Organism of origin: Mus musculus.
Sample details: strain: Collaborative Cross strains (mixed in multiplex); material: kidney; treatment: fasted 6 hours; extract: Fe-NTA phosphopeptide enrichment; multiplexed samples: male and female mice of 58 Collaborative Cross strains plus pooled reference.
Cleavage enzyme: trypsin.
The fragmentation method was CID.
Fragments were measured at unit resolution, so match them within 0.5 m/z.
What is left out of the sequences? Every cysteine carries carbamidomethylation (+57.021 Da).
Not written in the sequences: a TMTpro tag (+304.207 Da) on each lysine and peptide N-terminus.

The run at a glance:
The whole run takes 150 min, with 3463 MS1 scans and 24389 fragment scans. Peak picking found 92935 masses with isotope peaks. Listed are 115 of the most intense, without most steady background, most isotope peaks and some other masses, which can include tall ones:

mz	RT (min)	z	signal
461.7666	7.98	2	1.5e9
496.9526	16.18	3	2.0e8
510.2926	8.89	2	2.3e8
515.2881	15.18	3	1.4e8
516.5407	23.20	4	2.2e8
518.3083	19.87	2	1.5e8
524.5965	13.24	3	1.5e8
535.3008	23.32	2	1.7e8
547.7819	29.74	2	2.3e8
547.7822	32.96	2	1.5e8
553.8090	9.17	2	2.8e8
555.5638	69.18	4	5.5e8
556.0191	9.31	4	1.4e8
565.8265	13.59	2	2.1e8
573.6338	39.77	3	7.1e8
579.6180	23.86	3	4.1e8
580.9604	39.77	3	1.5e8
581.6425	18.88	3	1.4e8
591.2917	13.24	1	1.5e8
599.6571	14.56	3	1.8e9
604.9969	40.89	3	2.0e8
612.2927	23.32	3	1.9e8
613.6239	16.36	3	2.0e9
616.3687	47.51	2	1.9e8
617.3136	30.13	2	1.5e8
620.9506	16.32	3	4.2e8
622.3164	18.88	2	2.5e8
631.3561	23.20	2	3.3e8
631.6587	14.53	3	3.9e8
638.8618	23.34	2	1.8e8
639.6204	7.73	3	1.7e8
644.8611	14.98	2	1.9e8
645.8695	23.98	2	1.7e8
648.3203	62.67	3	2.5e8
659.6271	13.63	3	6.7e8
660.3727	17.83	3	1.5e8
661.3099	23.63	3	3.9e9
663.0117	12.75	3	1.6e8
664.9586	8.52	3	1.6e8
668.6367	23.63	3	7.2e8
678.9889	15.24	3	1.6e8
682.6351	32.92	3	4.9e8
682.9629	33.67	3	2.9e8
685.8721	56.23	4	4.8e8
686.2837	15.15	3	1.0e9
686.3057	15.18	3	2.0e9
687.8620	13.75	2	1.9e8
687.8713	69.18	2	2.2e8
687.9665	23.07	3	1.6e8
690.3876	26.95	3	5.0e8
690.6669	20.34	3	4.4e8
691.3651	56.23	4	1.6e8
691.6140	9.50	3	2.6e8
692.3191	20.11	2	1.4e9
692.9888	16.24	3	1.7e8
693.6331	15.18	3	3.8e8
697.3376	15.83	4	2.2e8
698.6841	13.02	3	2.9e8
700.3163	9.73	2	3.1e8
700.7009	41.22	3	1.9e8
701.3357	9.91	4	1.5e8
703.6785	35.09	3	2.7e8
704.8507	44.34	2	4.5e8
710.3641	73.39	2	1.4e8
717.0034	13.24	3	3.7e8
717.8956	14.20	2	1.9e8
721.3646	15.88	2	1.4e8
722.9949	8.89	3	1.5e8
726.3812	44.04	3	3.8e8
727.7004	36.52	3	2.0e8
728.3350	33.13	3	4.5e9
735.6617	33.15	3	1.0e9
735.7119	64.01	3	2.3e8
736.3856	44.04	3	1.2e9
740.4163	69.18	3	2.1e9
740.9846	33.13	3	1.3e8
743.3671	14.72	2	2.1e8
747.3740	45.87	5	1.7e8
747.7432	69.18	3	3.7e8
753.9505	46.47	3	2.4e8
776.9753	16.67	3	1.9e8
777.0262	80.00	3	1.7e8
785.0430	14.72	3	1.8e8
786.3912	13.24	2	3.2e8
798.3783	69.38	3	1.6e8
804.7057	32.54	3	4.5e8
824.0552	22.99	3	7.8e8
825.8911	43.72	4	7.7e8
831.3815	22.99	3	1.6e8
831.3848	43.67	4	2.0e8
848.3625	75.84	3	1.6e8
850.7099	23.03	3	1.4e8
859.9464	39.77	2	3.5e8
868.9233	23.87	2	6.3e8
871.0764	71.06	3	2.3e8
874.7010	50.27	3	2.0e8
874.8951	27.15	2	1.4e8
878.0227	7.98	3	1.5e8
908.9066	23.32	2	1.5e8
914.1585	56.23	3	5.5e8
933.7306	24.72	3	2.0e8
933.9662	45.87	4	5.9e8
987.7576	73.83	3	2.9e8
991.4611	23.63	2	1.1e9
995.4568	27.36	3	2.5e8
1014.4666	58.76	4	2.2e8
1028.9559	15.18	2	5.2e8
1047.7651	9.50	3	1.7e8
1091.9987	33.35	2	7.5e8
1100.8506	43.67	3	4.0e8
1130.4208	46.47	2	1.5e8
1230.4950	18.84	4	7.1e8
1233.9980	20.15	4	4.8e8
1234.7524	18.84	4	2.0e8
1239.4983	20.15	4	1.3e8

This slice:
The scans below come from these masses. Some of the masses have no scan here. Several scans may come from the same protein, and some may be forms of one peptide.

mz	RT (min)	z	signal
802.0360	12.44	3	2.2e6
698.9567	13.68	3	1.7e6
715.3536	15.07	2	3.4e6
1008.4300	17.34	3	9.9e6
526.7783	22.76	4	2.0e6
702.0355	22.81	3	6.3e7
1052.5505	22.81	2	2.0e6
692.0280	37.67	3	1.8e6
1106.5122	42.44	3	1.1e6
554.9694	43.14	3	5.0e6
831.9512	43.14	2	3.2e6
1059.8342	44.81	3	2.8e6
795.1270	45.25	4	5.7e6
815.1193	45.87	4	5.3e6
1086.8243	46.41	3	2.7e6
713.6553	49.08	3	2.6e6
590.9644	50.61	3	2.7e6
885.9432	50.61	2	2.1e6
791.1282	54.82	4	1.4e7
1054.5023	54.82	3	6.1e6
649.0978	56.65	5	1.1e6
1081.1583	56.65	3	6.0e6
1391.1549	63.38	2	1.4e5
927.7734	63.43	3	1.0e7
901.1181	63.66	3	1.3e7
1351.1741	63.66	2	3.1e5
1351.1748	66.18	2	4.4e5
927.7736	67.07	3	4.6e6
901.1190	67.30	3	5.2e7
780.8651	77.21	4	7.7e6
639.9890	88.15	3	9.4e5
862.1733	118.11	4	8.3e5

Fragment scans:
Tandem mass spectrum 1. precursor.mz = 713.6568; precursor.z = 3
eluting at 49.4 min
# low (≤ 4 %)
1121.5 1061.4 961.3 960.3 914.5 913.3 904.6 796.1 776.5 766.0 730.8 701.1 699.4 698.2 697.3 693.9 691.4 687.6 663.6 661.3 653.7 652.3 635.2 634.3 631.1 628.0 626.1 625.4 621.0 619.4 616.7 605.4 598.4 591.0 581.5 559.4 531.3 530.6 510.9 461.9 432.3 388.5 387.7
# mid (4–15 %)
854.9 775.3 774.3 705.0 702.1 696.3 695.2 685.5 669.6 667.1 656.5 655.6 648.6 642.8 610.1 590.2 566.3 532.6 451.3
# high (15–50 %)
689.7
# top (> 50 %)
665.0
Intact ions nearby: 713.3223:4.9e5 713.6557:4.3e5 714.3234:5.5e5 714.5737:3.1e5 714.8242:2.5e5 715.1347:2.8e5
Peptide candidates:
1. ASS(ph)VTTFTGEPNMCPR [very weak]
2. AS(ph)SVTTFTGEPNMCPR [very weak]
3. ASSVTT(ph)FTGEPNMCPR [very weak]
4. ASSVT(ph)TFTGEPNMCPR [very weak]
The peaks do not settle the modification site.
Protein: Cysteine-rich protein 2 (Crip2, Q9DCT8)
Assignments for the leading candidate: y3 = 432.3 | y6 = 774.3 | y8 = 960.3 | y9 = 1061.4

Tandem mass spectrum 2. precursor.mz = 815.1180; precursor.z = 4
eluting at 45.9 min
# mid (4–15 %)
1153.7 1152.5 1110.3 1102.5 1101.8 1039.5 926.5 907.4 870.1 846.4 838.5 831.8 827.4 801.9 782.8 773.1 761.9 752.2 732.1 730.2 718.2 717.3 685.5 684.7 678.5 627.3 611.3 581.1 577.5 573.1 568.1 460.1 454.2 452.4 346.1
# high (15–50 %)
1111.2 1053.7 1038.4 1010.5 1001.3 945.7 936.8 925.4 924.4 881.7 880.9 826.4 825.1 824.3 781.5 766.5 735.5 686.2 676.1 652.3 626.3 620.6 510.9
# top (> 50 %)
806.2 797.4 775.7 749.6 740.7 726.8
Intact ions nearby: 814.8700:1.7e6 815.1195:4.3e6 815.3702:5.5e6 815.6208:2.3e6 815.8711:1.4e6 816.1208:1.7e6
Peptide candidates:
1. M(ox)EAEGSLNSEELPPHPQS(ph)PPPPPS(ph)PR [very strong]
Protein: F-box only protein 50 (Nccrp1, G3X9C2)
Assignments: y6 = 730.2 | y8 = 924.4 | y13^2 = 775.7 | y14^2 = 824.3 | y15^2 = 880.9 | y16^2 = 945.7 | y18^2 = 1053.7 | y19^2 = 1110.3 | y19^3 = 740.7 | b1 = 452.4 | b2 = 581.1 | b3 = 652.3 | b5 = 838.5 | b6 = 925.4 | b7 = 1038.4 | b8 = 1152.5 | y12-H3PO4^2 = 678.5 | y13-H3PO4^2 = 726.8 | y15-H3PO4^2 = 831.8 | y8-H3PO4 or y22^3 = 826.4 | b6-H2O or y8-NH3 = 907.4 | b6 iso1 = 926.5 | b7 iso1 = 1039.5

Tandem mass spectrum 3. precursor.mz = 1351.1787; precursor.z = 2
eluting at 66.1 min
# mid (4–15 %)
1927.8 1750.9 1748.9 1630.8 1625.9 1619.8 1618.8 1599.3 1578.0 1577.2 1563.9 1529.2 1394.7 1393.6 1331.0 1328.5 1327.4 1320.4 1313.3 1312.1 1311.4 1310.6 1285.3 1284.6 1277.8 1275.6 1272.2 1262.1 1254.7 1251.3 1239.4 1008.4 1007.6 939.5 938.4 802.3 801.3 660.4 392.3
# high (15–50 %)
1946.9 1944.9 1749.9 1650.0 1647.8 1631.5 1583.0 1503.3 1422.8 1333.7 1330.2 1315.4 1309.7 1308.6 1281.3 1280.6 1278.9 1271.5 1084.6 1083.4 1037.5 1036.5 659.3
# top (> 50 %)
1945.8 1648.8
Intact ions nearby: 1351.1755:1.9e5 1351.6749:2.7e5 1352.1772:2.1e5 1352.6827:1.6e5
Peptide candidates:
1. SPTS(ph)PVTPELPQPNAPTEVEAR [moderate]
2. S(ph)PTSPVTPELPQPNAPTEVEAR [very weak]
3. SPT(ph)SPVTPELPQPNAPTEVEAR [very weak]
The peaks do not settle the modification site.
Protein: F-box only protein 50 (Nccrp1, G3X9C2)
Assignments for the leading candidate: y7 = 801.3 | y10 = 1083.4 | y12 = 1308.6 | y15 = 1647.8 | y16 = 1748.9 | y18 = 1944.9 | b1 = 392.3 | b9 = 1280.6 | b10 = 1393.6 | b12 = 1618.8 | y15-NH3 = 1630.8 | y19-H3PO4^2 = 1007.6 | b4-H3PO4 = 659.3 | b7-H2O = 1036.5 | b4-H3PO4 iso1 = 660.4 | b7-H2O iso1 = 1037.5 | b12 iso1 = 1619.8

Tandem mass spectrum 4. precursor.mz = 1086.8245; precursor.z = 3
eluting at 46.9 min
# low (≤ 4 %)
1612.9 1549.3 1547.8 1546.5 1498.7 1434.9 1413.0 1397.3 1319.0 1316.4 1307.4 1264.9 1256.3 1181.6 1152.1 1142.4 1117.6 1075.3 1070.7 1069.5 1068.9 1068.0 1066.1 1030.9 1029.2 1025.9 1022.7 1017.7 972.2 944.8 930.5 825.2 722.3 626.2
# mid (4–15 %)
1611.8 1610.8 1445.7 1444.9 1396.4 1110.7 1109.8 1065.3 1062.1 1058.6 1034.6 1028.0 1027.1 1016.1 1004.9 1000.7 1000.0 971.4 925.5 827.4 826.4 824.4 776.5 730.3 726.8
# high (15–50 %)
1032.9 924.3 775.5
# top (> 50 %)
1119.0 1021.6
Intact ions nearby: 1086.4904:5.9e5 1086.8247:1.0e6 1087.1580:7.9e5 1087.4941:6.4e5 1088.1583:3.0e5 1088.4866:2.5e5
Peptide candidates:
1. M(ox)EAEGSLNSEELPPHPQS(ph)PPPPPS(ph)PR as its M+1 isotope [strong]
Protein: F-box only protein 50 (Nccrp1, G3X9C2)
Assignments: y6 = 730.3 | y8 = 924.3 | y11 = 1316.4 | y14^2 = 824.4 | y19^2 = 1110.7 | b12 = 1610.8 | y14-H3PO4^2 = 775.5 | b18-H3PO4^2 = 1119.0 | b24-H3PO4^2 = 1444.9 | y8-H3PO4 or y22^3 = 826.4

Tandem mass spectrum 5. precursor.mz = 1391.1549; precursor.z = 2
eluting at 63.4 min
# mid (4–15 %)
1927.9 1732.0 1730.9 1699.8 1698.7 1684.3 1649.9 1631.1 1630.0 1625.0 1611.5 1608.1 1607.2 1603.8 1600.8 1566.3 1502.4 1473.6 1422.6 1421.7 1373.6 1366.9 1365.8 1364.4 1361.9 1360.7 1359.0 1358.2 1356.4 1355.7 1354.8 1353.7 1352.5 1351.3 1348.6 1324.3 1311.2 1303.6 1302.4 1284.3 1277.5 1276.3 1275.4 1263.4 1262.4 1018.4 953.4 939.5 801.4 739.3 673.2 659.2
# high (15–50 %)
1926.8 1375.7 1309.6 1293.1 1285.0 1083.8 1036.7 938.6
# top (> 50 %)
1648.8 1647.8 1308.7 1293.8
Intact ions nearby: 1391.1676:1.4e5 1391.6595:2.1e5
Peptide candidates:
1. S(ph)PTSPVT(ph)PELPQPNAPTEVEAR [weak]
2. SPTS(ph)PVT(ph)PELPQPNAPTEVEAR [very weak]
3. S(ph)PTS(ph)PVTPELPQPNAPTEVEAR [very weak]
The peaks do not settle the modification site.
Protein: F-box only protein 50 (Nccrp1, G3X9C2)
Assignments for the leading candidate: y7 = 801.4 | y10 = 1083.8 | y12 = 1308.7 | y13 = 1421.7 | y15 = 1647.8 | y17 = 1927.9 | b6 = 953.4 | b9 = 1360.7 | b10 = 1473.6 | b12 = 1698.7 | y16-H3PO4 = 1730.9 | y18-H3PO4 = 1926.8 | b4-H3PO4 = 659.2 | b4-H2O = 739.3 | b10-H3PO4 = 1375.7 | b12-H3PO4 = 1600.8 | y12 iso1 = 1309.6 | y13 iso1 = 1422.6 | y15 iso1 = 1648.8 | b12 iso1 = 1699.8 | y16-H3PO4 iso1 = 1732.0

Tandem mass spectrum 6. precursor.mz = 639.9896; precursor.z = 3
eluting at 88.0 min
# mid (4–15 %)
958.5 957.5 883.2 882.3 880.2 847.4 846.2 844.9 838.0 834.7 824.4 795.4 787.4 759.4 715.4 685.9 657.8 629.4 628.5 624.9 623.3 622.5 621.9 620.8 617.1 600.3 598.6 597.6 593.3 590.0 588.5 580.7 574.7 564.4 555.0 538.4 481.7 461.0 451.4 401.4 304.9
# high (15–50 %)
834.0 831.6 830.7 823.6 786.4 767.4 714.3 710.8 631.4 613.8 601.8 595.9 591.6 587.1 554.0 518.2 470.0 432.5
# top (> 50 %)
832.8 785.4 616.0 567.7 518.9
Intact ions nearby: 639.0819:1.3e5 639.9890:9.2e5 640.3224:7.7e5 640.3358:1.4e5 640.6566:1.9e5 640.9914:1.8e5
Peptide candidates:
1. FRWS(ph)GDAPSELLR [very strong]
Protein: DnaJ homolog subfamily C member 12 (Dnajc12, Q9R022)
Assignments: y3 = 401.4 | y6 = 714.3 | y7 = 785.4 | y9 = 957.5 | b2^2 = 304.9 | b6^2 = 567.7 | b10^2 = 759.4 | y5-NH3 = 600.3 | b4-H3PO4^2 = 432.5 | b5-H3PO4^2 = 461.0 | b6-H3PO4^2 = 518.2 | b10-H3PO4^2 = 710.8 | b12-H3PO4^2 = 823.6 | b7-H3PO4^2 or y10-H2O^2 = 554.0 | y6 iso1 = 715.4 | y9 iso1 = 958.5

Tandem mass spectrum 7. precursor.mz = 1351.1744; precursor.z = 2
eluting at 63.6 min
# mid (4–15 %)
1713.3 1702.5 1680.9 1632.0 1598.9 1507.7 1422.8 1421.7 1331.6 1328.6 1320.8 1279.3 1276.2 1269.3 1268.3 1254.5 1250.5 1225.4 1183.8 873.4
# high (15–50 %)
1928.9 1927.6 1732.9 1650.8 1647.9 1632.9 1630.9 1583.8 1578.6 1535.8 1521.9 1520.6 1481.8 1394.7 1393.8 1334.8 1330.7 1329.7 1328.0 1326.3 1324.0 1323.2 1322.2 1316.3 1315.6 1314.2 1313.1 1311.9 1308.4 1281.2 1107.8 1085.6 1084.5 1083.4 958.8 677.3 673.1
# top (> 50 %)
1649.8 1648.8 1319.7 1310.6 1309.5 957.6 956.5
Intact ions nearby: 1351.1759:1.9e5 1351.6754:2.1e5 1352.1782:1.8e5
Peptide candidates:
1. SPTSPVT(ph)PELPQPNAPTEVEAR [moderate]
Protein: F-box only protein 50 (Nccrp1, G3X9C2), if the peptide is right
Assignments: y10 = 1083.4 | y12 = 1308.4 | y13 = 1421.7 | y15 = 1647.9 | b4 = 677.3 | b6 = 873.4 | b10 = 1393.8 | b7-H3PO4 = 956.5 | b10 iso1 = 1394.7 | y13 iso1 = 1422.8

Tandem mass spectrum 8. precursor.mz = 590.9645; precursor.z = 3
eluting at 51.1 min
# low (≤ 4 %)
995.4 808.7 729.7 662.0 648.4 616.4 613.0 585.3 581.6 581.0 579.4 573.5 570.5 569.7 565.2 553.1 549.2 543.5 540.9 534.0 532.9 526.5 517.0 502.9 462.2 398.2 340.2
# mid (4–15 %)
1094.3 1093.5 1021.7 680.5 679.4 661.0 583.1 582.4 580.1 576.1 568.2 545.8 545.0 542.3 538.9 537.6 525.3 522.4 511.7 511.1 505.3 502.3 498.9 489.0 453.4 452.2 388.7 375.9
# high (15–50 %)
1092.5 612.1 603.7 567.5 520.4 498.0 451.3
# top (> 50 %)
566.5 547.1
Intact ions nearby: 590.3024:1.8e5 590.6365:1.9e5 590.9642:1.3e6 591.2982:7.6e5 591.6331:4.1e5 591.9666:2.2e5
Peptide candidates:
1. TSGEATVAAAICCR [strong]
Protein: Proprotein convertase subtilisin/kexin type 9 (Pcsk9, Q80W65)
Assignments: b10^2 = 582.4 | y9^2 or b8^2 = 511.7 | y10^2 or b9^2 = 547.1 | y5 or b4 = 679.4 | y10 or b9 = 1092.5

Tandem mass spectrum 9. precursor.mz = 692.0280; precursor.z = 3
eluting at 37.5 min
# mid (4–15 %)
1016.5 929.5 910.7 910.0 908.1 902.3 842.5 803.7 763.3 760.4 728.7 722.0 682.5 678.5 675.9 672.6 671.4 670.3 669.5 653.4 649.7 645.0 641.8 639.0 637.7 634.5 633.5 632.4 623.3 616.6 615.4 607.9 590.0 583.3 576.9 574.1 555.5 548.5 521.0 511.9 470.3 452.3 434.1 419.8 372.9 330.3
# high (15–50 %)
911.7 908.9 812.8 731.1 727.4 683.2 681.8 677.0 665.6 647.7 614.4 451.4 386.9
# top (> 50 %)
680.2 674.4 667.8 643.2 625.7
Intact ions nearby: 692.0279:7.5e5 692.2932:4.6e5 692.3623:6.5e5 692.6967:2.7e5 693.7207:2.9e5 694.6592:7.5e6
Peptide candidates:
1. RES(ph)LSTSSDLYK [moderate]
2. RESLS(ph)TSSDLYK [very weak]
3. RESLSTS(ph)SDLYK [very weak]
4. RESLST(ph)SSDLYK [very weak]
The peaks do not settle the modification site.
Protein: Pumilio homolog 2 (Pum2, Q80U58)
Assignments for the leading candidate: y1 = 451.4 | y2 = 614.4 | y3 = 727.4 | y4 = 842.5 | y6 = 1016.5 | b9^2 = 674.4 | b10^2 = 731.1 | b11^2 = 812.8 | b3-H3PO4^2 = 330.3 | b4-H3PO4^2 = 386.9 | b8-H2O^2 = 607.9 | b9-H3PO4^2 = 625.7 | b10-H3PO4^2 = 681.8 | b11-H3PO4^2 = 763.3 | y1 iso1 = 452.3 | y2 iso1 = 615.4

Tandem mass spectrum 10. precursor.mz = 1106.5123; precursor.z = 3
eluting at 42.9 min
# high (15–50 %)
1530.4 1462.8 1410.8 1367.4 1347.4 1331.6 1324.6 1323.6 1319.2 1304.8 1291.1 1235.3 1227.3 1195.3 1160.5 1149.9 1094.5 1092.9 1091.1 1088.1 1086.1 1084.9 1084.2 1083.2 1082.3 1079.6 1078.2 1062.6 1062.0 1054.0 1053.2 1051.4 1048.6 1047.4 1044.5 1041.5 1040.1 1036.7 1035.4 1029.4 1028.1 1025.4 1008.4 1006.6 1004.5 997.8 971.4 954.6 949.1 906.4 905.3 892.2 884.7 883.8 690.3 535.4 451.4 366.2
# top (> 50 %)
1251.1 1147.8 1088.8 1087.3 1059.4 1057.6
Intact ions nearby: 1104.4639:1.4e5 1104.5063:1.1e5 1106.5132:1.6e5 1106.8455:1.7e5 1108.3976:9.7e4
Peptide candidates:
1. TEPEQGTLYSPEQTS(ph)LHESEGSLGNSR [moderate]
2. TEPEQGTLYSPEQT(ph)SLHESEGSLGNSR [very weak]
The peaks do not settle the modification site.
Protein: Plakophilin-4 (Pkp4, Q68FH0)
Assignments for the leading candidate: y7 = 690.3 | y9 = 906.4 | y10 = 1035.4 | y17^2 = 954.6 | y18^2 = 997.8 | y19^2 = 1079.6 | b2 = 535.4 | b7 = 1047.4 | b8 = 1160.5 | b9 = 1323.6 | b10 = 1410.8 | y18-H3PO4^2 = 949.1 | b9 iso1 = 1324.6

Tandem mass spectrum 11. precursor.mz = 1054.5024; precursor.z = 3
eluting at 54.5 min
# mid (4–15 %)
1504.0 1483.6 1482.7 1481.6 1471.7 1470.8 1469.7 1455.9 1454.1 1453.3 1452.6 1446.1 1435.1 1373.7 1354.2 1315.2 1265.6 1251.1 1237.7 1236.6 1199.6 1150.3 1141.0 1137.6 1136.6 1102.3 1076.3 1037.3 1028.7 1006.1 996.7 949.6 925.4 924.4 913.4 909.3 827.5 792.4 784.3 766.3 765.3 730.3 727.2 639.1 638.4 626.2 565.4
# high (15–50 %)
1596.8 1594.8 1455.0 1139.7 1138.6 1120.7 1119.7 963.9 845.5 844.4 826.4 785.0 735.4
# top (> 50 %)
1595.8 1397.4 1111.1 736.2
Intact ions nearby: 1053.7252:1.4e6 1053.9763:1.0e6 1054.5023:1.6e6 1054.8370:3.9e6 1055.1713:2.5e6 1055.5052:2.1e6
Peptide candidates:
1. MEAEGSLNSEELPPHPQSPPPPPS(ph)PR [strong]
Protein: F-box only protein 50 (Nccrp1, G3X9C2)
Assignments: y6 = 730.3 | y8 = 924.4 | y10 = 1139.7 | y11 = 1236.6 | y12 = 1373.7 | y13 = 1470.8 | y13^2 = 736.2 | y14^2 = 784.3 | b2 = 565.4 | b4 = 765.3 | b6 = 909.3 | b8 = 1136.6 | b11 = 1481.6 | b12 = 1594.8 | b15^2 = 963.9 | b17^2 = 1076.3 | y8-H3PO4 = 826.4 | y9-H3PO4 = 913.4 | y11-H3PO4 = 1138.6 | y12-H3PO4^2 = 638.4 | y14-H3PO4 = 1469.7 | y22-H3PO4^2 = 1150.3 | b18^2 or b8-NH3 = 1119.7 | b4 iso1 = 766.3 | y8 iso1 = 925.4 | b8 iso1 = 1137.6 | y11 iso1 = 1237.7 | y13 iso1 = 1471.7 | b11 iso1 = 1482.7

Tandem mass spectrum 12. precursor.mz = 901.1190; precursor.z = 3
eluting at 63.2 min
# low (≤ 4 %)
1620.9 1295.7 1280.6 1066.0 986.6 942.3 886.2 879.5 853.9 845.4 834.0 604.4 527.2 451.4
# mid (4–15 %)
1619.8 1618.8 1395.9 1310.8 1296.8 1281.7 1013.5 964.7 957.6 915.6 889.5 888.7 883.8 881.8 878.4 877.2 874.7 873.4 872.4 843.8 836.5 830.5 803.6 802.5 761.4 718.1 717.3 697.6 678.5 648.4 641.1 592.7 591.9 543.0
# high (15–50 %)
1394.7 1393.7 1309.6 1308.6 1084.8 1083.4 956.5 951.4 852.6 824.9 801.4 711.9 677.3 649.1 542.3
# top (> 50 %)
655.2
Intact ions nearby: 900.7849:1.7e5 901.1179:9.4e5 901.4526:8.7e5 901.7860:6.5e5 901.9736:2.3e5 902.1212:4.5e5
Peptide candidates:
1. SPTSPVT(ph)PELPQPNAPTEVEAR [moderate]
2. SPTS(ph)PVTPELPQPNAPTEVEAR [very weak]
3. S(ph)PTSPVTPELPQPNAPTEVEAR [very weak]
The peaks do not settle the modification site.
Protein: F-box only protein 50 (Nccrp1, G3X9C2)
Assignments for the leading candidate: y7 = 801.4 | y8 = 872.4 | y9 = 986.6 | y10 = 1083.4 | y10^2 = 542.3 | y12 = 1308.6 | y12^2 = 655.2 | y13^2 = 711.9 | y15^2 = 824.9 | y18^2 = 1013.5 | b4 = 677.3 | b6 = 873.4 | b9 = 1280.6 | b10 = 1393.7 | b12 = 1618.8 | b15^2 = 951.4 | b7-H3PO4 = 956.5 | b9-H3PO4^2 = 591.9 | b10-H3PO4 = 1295.7 | b10-H3PO4^2 = 648.4 | b12-H3PO4^2 = 761.4 | b18-H3PO4^2 = 1066.0 | y7 iso1 = 802.5 | b7-H3PO4 iso1 = 957.6

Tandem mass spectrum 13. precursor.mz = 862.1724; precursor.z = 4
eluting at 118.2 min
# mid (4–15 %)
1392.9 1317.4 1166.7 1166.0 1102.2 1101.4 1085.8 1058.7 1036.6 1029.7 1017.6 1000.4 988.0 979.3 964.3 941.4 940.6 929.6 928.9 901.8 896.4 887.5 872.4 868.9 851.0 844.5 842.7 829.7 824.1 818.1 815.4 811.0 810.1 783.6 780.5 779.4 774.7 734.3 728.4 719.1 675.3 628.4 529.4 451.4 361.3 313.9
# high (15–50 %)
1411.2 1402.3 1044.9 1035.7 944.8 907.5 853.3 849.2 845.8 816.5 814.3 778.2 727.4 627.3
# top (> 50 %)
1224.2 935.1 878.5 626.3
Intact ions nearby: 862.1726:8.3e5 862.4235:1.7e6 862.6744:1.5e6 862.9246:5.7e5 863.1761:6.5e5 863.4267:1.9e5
Peptide candidates:
1. ELAGVLPQVHGS(ph)WESLNEDWSTPPASVR [moderate]
2. ELAGVLPQVHGSWES(ph)LNEDWSTPPASVR [very weak]
The peaks do not settle the modification site.
Protein: Cdc42 effector protein 1 (Cdc42ep1, Q91W92)
Assignments for the leading candidate: y3 = 361.3 | y6 = 626.3 | y6^2 = 313.9 | y7 = 727.4 | y8 = 814.3 | y15^2 = 844.5 | b4 = 675.3 | b6 = 887.5 | b14^2 = 944.8 | b15^2 = 988.0 | b16^2 = 1044.9 | b17^2 = 1101.4 | b18^2 = 1166.0 | b16-H2O^2 = 1035.7 | y16-NH3^2 or y16-H2O^2 = 928.9 | y6 iso1 = 627.3 | y7 iso1 = 728.4 | y8 iso1 = 815.4

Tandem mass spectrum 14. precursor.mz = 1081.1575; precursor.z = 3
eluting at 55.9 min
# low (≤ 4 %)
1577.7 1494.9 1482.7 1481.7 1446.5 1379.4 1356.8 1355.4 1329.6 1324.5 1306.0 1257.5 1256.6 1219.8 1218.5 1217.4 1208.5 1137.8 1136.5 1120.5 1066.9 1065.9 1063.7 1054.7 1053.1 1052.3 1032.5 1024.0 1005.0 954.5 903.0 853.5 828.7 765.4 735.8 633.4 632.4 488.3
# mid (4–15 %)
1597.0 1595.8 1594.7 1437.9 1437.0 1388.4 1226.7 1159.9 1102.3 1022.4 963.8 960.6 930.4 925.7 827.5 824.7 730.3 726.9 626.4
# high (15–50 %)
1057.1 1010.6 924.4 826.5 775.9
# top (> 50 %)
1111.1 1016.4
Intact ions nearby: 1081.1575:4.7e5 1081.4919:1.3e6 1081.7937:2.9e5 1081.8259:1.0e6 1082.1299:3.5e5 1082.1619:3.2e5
Against scan 11, the neutral mass is about 79.97 Da heavier. Shared peaks include scan 11's b4, b8, b11, b12, b15^2, y6 and y8. Moved by the same mass, divided by the ion's charge: that scan's y13^2 to 775.9, y14^2 to 824.7.
Peptide candidates:
1. MEAEGSLNSEELPPHPQS(ph)PPPPPS(ph)PR [very strong]
Protein: F-box only protein 50 (Nccrp1, G3X9C2)
Assignments: y6 = 730.3 | y8 = 924.4 | y13^2 = 775.9 | y14^2 = 824.7 | b4 = 765.4 | b7 = 1022.4 | b8 = 1136.5 | b11 = 1481.7 | b12 = 1594.7 | b15^2 = 963.8 | y6-H3PO4 = 632.4 | y8-H3PO4 = 826.5 | y11-H3PO4 = 1218.5 | y13-H3PO4^2 = 726.9 | b12-NH3 = 1577.7 | b12 iso1 = 1595.8

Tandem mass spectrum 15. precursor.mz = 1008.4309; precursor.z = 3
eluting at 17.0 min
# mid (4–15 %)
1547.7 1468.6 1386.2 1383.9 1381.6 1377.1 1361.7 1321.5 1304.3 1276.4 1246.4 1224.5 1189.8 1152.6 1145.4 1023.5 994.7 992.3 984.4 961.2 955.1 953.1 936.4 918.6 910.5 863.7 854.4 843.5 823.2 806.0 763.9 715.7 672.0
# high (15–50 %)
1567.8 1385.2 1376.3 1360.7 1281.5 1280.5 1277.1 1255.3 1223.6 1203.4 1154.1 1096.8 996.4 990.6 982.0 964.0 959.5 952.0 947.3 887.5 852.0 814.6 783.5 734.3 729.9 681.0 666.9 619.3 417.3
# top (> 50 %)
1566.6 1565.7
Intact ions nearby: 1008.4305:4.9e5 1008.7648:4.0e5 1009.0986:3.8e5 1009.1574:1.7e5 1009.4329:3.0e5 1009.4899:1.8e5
Peptide candidates:
1. S(ph)SSSVTTSEAHPSTPCSSDDSDLER [very weak]
2. SS(ph)SSVTTSEAHPSTPCSSDDSDLER [very weak]
3. SSS(ph)SVTTSEAHPSTPCSSDDSDLER [very weak]
4. SSSS(ph)VTTSEAHPSTPCSSDDSDLER [very weak]
The peaks do not settle the modification site.
Protein: Vasodilator-stimulated phosphoprotein (Vasp, P70460)
Assignments for the leading candidate: y3 = 417.3 | y5 = 619.3 | y6 = 734.3 | y8 = 936.4 | y11 = 1280.5 | y12 = 1381.6 | y13 = 1468.6 | y14 = 1565.7 | y14^2 = 783.5 | y15^2 = 852.0 | y16^2 = 887.5 | y22^2 = 1189.8 | y24^2 = 1276.4 | b10 = 1321.5 | b19^2 = 1145.4 | b21^2 = 1246.4 | b22^2 = 1304.3 | y14-H2O = 1547.7 | b9-H3PO4 = 1152.6 | b10-H3PO4 = 1223.6 | b11-H3PO4^2 = 681.0 | b20-H3PO4^2 = 1154.1 | b22-H3PO4^2 = 1255.3 | b24-H3PO4^2 = 1376.3 | y17^2 or b16-H3PO4^2 = 952.0 | y20^2 or b19-H3PO4^2 = 1096.8 | b11-H3PO4 or b23^2 = 1360.7 | b10-H3PO4 iso1 = 1224.5 | y11 iso1 = 1281.5 | y14 iso1 = 1566.6

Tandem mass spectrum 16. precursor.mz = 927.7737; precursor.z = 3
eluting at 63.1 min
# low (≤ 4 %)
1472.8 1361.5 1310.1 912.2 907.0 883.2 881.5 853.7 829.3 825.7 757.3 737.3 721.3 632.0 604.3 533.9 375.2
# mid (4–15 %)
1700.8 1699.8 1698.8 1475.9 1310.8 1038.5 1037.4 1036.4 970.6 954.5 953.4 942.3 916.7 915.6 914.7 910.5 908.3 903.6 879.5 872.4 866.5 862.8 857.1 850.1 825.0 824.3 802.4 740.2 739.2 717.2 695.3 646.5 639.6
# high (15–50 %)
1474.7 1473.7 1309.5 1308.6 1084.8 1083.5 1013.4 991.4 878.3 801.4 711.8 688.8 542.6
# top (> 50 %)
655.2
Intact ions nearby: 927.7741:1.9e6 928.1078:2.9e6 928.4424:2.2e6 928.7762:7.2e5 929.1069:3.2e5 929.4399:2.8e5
Peptide candidates:
1. S(ph)PTSPVT(ph)PELPQPNAPTEVEAR [moderate]
2. SPTS(ph)PVT(ph)PELPQPNAPTEVEAR [very weak]
The peaks do not settle the modification site.
Protein: F-box only protein 50 (Nccrp1, G3X9C2)
Assignments for the leading candidate: y3 = 375.2 | y7 = 801.4 | y8 = 872.4 | y10 = 1083.5 | y10^2 = 542.6 | y12 = 1308.6 | y12^2 = 655.2 | y13^2 = 711.8 | y15^2 = 824.3 | y18^2 = 1013.4 | b4 = 757.3 | b6 = 953.4 | b10 = 1473.7 | b12 = 1698.8 | b15^2 = 991.4 | y17-H3PO4^2 = 915.6 | b7-H3PO4 = 1036.4 | b11-H3PO4 = 1472.8 | b15-H3PO4^2 = 942.3 | y7 iso1 = 802.4 | b6 iso1 = 954.5 | b7-H3PO4 iso1 = 1037.4 | b10 iso1 = 1474.7

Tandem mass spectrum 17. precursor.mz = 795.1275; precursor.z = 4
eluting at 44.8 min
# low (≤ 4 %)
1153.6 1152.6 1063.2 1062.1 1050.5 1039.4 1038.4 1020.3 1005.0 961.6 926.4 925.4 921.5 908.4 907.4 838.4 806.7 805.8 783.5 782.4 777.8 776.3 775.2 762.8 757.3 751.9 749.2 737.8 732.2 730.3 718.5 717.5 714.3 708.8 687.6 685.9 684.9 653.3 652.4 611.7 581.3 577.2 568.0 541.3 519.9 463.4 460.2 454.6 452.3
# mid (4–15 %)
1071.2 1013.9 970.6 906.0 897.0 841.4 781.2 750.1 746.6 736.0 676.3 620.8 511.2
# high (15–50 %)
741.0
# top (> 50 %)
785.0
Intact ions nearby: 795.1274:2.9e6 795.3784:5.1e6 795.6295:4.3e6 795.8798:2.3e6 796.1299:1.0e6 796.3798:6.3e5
Compared with scan 2, the neutral mass is about 79.96 Da lighter. Shared peaks include scan 2's b3, b6, b7 and b8. Shifted by that mass, divided by the ion's charge: that scan's y18^2 to 1013.9.
Peptide candidates:
1. M(ox)EAEGSLNSEELPPHPQSPPPPPS(ph)PR [moderate]
2. M(ox)EAEGSLNSEELPPHPQS(ph)PPPPPSPR [very weak]
The peaks do not settle the modification site.
Protein: F-box only protein 50 (Nccrp1, G3X9C2)
Assignments for the leading candidate: y18^2 = 1013.9 | y18^3 = 676.3 | b3 = 652.4 | b4 = 781.2 | b6 = 925.4 | b7 = 1038.4 | b8 = 1152.6 | b9^2 = 620.8 | b3 iso1 = 653.3 | b4 iso1 = 782.4 | b6 iso1 = 926.4 | b7 iso1 = 1039.4 | b8 iso1 = 1153.6

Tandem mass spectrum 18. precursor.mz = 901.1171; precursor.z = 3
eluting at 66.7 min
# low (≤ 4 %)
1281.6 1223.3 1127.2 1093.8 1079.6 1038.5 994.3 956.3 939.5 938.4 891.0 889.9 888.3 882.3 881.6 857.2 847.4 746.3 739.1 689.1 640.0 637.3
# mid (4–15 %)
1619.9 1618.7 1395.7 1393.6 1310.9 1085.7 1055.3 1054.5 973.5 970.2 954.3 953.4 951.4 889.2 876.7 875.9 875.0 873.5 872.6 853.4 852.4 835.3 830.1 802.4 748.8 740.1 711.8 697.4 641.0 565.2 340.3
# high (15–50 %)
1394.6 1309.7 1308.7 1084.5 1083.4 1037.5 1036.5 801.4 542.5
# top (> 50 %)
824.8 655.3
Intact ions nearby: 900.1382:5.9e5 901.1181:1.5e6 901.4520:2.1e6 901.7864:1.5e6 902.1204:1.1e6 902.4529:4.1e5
Peptide candidates:
1. SPTS(ph)PVTPELPQPNAPTEVEAR [weak]
2. S(ph)PTSPVTPELPQPNAPTEVEAR [very weak]
3. SPT(ph)SPVTPELPQPNAPTEVEAR [very weak]
The peaks do not settle the modification site.
Protein: F-box only protein 50 (Nccrp1, G3X9C2)
Assignments for the leading candidate: y7 = 801.4 | y8 = 872.6 | y10 = 1083.4 | y10^2 = 542.5 | y12 = 1308.7 | y12^2 = 655.3 | y15^2 = 824.8 | y16^2 = 875.0 | b6 = 953.4 | b7 = 1054.5 | b10 = 1393.6 | b12 = 1618.7 | b15^2 = 951.4 | b7-H2O = 1036.5 | y7 iso1 = 802.4 | y8 iso1 = 873.5 | b7-H2O iso1 = 1037.5 | y12 iso1 = 1309.7

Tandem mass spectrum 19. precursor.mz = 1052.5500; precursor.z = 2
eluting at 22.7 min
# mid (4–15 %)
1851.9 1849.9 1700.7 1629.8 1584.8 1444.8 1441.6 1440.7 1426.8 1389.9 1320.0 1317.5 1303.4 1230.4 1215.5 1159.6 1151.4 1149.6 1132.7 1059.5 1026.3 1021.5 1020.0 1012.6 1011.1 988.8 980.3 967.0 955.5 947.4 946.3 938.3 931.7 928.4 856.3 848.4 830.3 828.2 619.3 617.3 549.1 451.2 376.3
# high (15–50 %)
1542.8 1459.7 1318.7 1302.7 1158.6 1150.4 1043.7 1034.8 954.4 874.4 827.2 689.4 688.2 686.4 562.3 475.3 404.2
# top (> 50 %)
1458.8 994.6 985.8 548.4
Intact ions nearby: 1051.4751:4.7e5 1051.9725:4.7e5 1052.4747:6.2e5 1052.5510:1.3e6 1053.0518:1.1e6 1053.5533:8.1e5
Peptide candidates:
1. VASPSQGQVGSSS(ph)PK [strong]
Protein: Plakophilin-4 (Pkp4, Q68FH0)
Assignments: y1 = 451.2 | y2 = 548.4 | y6 = 946.3 | y9 = 1230.4 | y12 = 1542.8 | y13 = 1629.8 | y14 = 1700.7 | b1 = 404.2 | b2 = 475.3 | b3 = 562.3 | b6 = 874.4 | b8 = 1059.5 | b9 = 1158.6 | b10 = 1215.5 | b11 = 1302.7 | b12 = 1389.9 | y3-H3PO4 = 617.3 | y6-H3PO4 = 848.4 | y6-H2O = 928.4 | y9-H3PO4 = 1132.7 | y12-H3PO4 = 1444.8 | b6-H2O = 856.3 | b13-H3PO4 = 1458.8 | a1 = 376.3 | precursor-H2O^2 = 1043.7 | b9 iso1 = 1159.6 | b13-H3PO4 iso1 = 1459.7

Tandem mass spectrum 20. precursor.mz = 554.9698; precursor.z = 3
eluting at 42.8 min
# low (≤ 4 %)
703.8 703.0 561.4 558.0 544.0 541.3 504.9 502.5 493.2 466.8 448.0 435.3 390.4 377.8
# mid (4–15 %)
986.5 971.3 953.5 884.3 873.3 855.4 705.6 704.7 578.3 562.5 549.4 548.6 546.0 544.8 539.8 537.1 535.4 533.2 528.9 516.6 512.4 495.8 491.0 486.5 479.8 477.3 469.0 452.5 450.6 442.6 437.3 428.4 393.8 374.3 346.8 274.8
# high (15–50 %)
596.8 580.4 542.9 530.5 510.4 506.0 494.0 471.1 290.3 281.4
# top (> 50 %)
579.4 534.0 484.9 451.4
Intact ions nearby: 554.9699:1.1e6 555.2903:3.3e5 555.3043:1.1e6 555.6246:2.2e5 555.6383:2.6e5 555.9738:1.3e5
Peptide candidates:
1. S(ph)PSIDSIQK [strong]
2. SPS(ph)IDSIQK [very weak]
The peaks do not settle the modification site.
Protein: Plakophilin-4 (Pkp4, Q68FH0) (or a close relative)
Assignments for the leading candidate: y1 = 451.4 | y2 = 579.4 | y2^2 = 290.3 | y4^2 = 390.4 | y5^2 = 448.0 | y8^2 = 596.8 | b5 = 884.3 | b6 = 971.3 | b7^2 = 542.9 | y2-H2O = 561.4 | y2-NH3 = 562.5 | b5-H3PO4^2 = 393.8 | b6-H2O = 953.5 | b6-H3PO4^2 = 437.3 | b7-H3PO4 = 986.5 | b7-H3PO4^2 = 494.0 | b7-H2O^2 = 534.0 | b8-H3PO4^2 = 558.0 | a2 = 541.3 | y1 iso1 = 452.5 | y2 iso1 = 580.4

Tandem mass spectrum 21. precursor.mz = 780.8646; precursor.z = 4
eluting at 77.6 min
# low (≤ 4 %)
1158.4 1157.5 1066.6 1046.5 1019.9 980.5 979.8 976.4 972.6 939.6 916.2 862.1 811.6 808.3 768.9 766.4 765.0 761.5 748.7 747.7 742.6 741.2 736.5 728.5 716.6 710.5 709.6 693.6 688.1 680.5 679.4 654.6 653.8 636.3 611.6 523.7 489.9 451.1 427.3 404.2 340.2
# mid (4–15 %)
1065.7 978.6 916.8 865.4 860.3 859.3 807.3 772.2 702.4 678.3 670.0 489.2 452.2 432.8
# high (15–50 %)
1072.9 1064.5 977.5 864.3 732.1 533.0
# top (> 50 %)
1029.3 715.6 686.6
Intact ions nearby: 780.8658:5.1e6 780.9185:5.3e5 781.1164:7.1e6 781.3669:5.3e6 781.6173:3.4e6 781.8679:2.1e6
Peptide candidates:
1. FPEEGISPQNPDS(ph)PGLSDLNCGHLR [strong]
2. FPEEGISPQNPDSPGLS(ph)DLNCGHLR [very weak]
The peaks do not settle the modification site.
Protein: DnaJ homolog subfamily C member 12 (Dnajc12, Q9R022)
Assignments for the leading candidate: y15^2 = 859.3 | y18^2 = 1029.3 | y18^3 = 686.6 | y19^2 = 1072.9 | y19^3 = 715.6 | y21^2 = 1157.5 | b1 = 452.2 | b3 = 678.3 | b4 = 807.3 | b5 = 864.3 | b6 = 977.5 | b7 = 1064.5 | b7^2 = 533.0 | b16-H3PO4^2 = 976.4 | b3 iso1 = 679.4 | b4 iso1 = 808.3 | b5 iso1 = 865.4 | b6 iso1 = 978.6

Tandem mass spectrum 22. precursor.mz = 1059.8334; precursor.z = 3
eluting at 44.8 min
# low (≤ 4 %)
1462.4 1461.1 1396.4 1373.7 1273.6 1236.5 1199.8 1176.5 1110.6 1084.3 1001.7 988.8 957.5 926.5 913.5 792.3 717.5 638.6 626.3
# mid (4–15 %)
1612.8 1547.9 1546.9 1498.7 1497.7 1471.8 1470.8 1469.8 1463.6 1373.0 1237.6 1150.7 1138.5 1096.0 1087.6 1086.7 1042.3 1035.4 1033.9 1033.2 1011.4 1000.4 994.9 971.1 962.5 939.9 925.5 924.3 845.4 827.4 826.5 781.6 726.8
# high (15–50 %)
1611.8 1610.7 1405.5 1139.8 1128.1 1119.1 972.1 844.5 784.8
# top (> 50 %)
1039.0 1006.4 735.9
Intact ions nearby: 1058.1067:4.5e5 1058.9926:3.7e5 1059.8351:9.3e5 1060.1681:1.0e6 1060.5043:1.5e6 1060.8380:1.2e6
Compared with scan 2, the neutral mass is about 79.96 Da lighter. Recurring here: that scan's y8. Moved by the same mass, divided by the ion's charge: that scan's y13^2 to 735.9, y14^2 to 784.8.
Peptide candidates:
1. M(ox)EAEGSLNSEELPPHPQSPPPPPS(ph)PR [moderate]
2. M(ox)EAEGSLNSEELPPHPQS(ph)PPPPPSPR [very weak]
The peaks do not settle the modification site.
Protein: F-box only protein 50 (Nccrp1, G3X9C2)
Assignments for the leading candidate: y8 = 924.3 | y9 = 1011.4 | y10 = 1139.8 | y11 = 1236.5 | y12 = 1373.7 | y13 = 1470.8 | y13^2 = 735.9 | y14^2 = 784.8 | b4 = 781.6 | b11 = 1497.7 | b12 = 1610.7 | b17^2 = 1084.3 | y8-H3PO4 = 826.5 | y9-H3PO4 = 913.5 | y11-H3PO4 = 1138.5 | y12-H3PO4^2 = 638.6 | y13 iso1 = 1471.8 | b12 iso1 = 1611.8

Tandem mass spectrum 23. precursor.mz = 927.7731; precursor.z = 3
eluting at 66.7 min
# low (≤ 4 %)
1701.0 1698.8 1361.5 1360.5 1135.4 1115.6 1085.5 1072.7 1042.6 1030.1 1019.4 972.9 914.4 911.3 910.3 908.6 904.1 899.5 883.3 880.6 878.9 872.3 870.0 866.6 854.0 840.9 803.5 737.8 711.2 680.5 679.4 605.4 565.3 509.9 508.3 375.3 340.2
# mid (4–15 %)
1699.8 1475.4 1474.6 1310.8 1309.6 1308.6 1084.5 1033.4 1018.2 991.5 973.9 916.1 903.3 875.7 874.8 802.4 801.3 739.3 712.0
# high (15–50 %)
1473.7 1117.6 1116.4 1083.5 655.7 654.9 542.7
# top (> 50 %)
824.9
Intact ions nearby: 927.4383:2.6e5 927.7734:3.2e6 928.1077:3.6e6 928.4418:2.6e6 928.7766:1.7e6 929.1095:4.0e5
Peptide candidates:
1. S(ph)PTS(ph)PVTPELPQPNAPTEVEAR [moderate]
2. SPT(ph)S(ph)PVTPELPQPNAPTEVEAR [very weak]
3. S(ph)PT(ph)SPVTPELPQPNAPTEVEAR [very weak]
The peaks do not settle the modification site.
Protein: F-box only protein 50 (Nccrp1, G3X9C2)
Assignments for the leading candidate: y3 = 375.3 | y7 = 801.3 | y8 = 872.3 | y10 = 1083.5 | y10^2 = 542.7 | y12 = 1308.6 | y12^2 = 654.9 | y15^2 = 824.9 | y16^2 = 874.8 | y18^2 = 972.9 | b6 = 1033.4 | b9 = 1360.5 | b10 = 1473.7 | b12 = 1698.8 | b4-H3PO4 = 739.3 | b7-H2O = 1116.4 | y7 iso1 = 802.4 | y10 iso1 = 1084.5 | b10 iso1 = 1474.6

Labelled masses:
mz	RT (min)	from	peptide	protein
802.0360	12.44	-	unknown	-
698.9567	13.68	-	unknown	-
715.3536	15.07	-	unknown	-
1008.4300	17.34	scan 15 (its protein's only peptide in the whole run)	S(ph)SSSVTTSEAHPSTPCSSDDSDLER (site uncertain)	Vasp (rests on one peptide)
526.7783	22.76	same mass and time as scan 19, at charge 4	VASPSQGQVGSSS(ph)PK	Pkp4
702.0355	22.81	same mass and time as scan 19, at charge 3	VASPSQGQVGSSS(ph)PK	Pkp4
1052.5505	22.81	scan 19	VASPSQGQVGSSS(ph)PK	Pkp4
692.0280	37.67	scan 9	RES(ph)LSTSSDLYK (site uncertain)	Pum2
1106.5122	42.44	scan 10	TEPEQGTLYSPEQTS(ph)LHESEGSLGNSR (site uncertain)	Pkp4
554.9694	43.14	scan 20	S(ph)PSIDSIQK (site uncertain)	Pkp4 (or a close relative)
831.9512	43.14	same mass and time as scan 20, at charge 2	S(ph)PSIDSIQK (site uncertain)	Pkp4 (or a close relative)
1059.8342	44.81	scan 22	M(ox)EAEGSLNSEELPPHPQSPPPPPS(ph)PR (site uncertain)	Nccrp1
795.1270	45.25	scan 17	M(ox)EAEGSLNSEELPPHPQSPPPPPS(ph)PR (site uncertain)	Nccrp1
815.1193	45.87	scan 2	M(ox)EAEGSLNSEELPPHPQS(ph)PPPPPS(ph)PR	Nccrp1
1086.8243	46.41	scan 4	M(ox)EAEGSLNSEELPPHPQS(ph)PPPPPS(ph)PR as its M+1 isotope	Nccrp1
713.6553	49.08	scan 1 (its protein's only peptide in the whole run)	ASS(ph)VTTFTGEPNMCPR (site uncertain)	Crip2 (rests on one peptide)
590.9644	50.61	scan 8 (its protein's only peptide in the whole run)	TSGEATVAAAICCR	Pcsk9 (rests on one peptide)
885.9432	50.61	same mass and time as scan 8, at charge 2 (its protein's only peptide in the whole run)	TSGEATVAAAICCR	Pcsk9 (rests on one peptide)
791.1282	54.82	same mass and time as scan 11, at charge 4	MEAEGSLNSEELPPHPQSPPPPPS(ph)PR	Nccrp1
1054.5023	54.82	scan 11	MEAEGSLNSEELPPHPQSPPPPPS(ph)PR	Nccrp1
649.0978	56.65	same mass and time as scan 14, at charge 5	MEAEGSLNSEELPPHPQS(ph)PPPPPS(ph)PR	Nccrp1
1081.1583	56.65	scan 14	MEAEGSLNSEELPPHPQS(ph)PPPPPS(ph)PR	Nccrp1
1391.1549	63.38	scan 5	S(ph)PTSPVT(ph)PELPQPNAPTEVEAR (site uncertain)	Nccrp1
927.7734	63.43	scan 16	S(ph)PTSPVT(ph)PELPQPNAPTEVEAR (site uncertain)	Nccrp1
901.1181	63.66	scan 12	SPTSPVT(ph)PELPQPNAPTEVEAR (site uncertain)	Nccrp1
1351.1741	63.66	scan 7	SPTSPVT(ph)PELPQPNAPTEVEAR (uncertain)	Nccrp1, if the peptide is right
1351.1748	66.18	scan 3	SPTS(ph)PVTPELPQPNAPTEVEAR (site uncertain)	Nccrp1
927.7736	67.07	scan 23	S(ph)PTS(ph)PVTPELPQPNAPTEVEAR (site uncertain)	Nccrp1
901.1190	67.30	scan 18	SPTS(ph)PVTPELPQPNAPTEVEAR (site uncertain)	Nccrp1
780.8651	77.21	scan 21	FPEEGISPQNPDS(ph)PGLSDLNCGHLR (site uncertain)	Dnajc12
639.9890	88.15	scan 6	FRWS(ph)GDAPSELLR	Dnajc12
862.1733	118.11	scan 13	ELAGVLPQVHGS(ph)WESLNEDWSTPPASVR (site uncertain)	Cdc42ep1

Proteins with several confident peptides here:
- Scans 2, 3, 4, 5, 11, 12, 14, 16, 17, 18, 22 and 23: 2 peptides of F-box only protein 50 (Nccrp1, G3X9C2). These scans cover residues 14-61 of its 266 residues. Scan 7 may belong here too.
- Scans 6 and 21: 2 peptides of DnaJ homolog subfamily C member 12 (Dnajc12, Q9R022). These scans cover residues 154-191 of its 198 residues.
- Scans 10, 19 and 20: 3 peptides of Plakophilin-4 (Pkp4, Q68FH0). These scans cover residues 118-144, 324-338 and 509-517 of its 1190 residues. 1 of the peptides could also come from a close relative.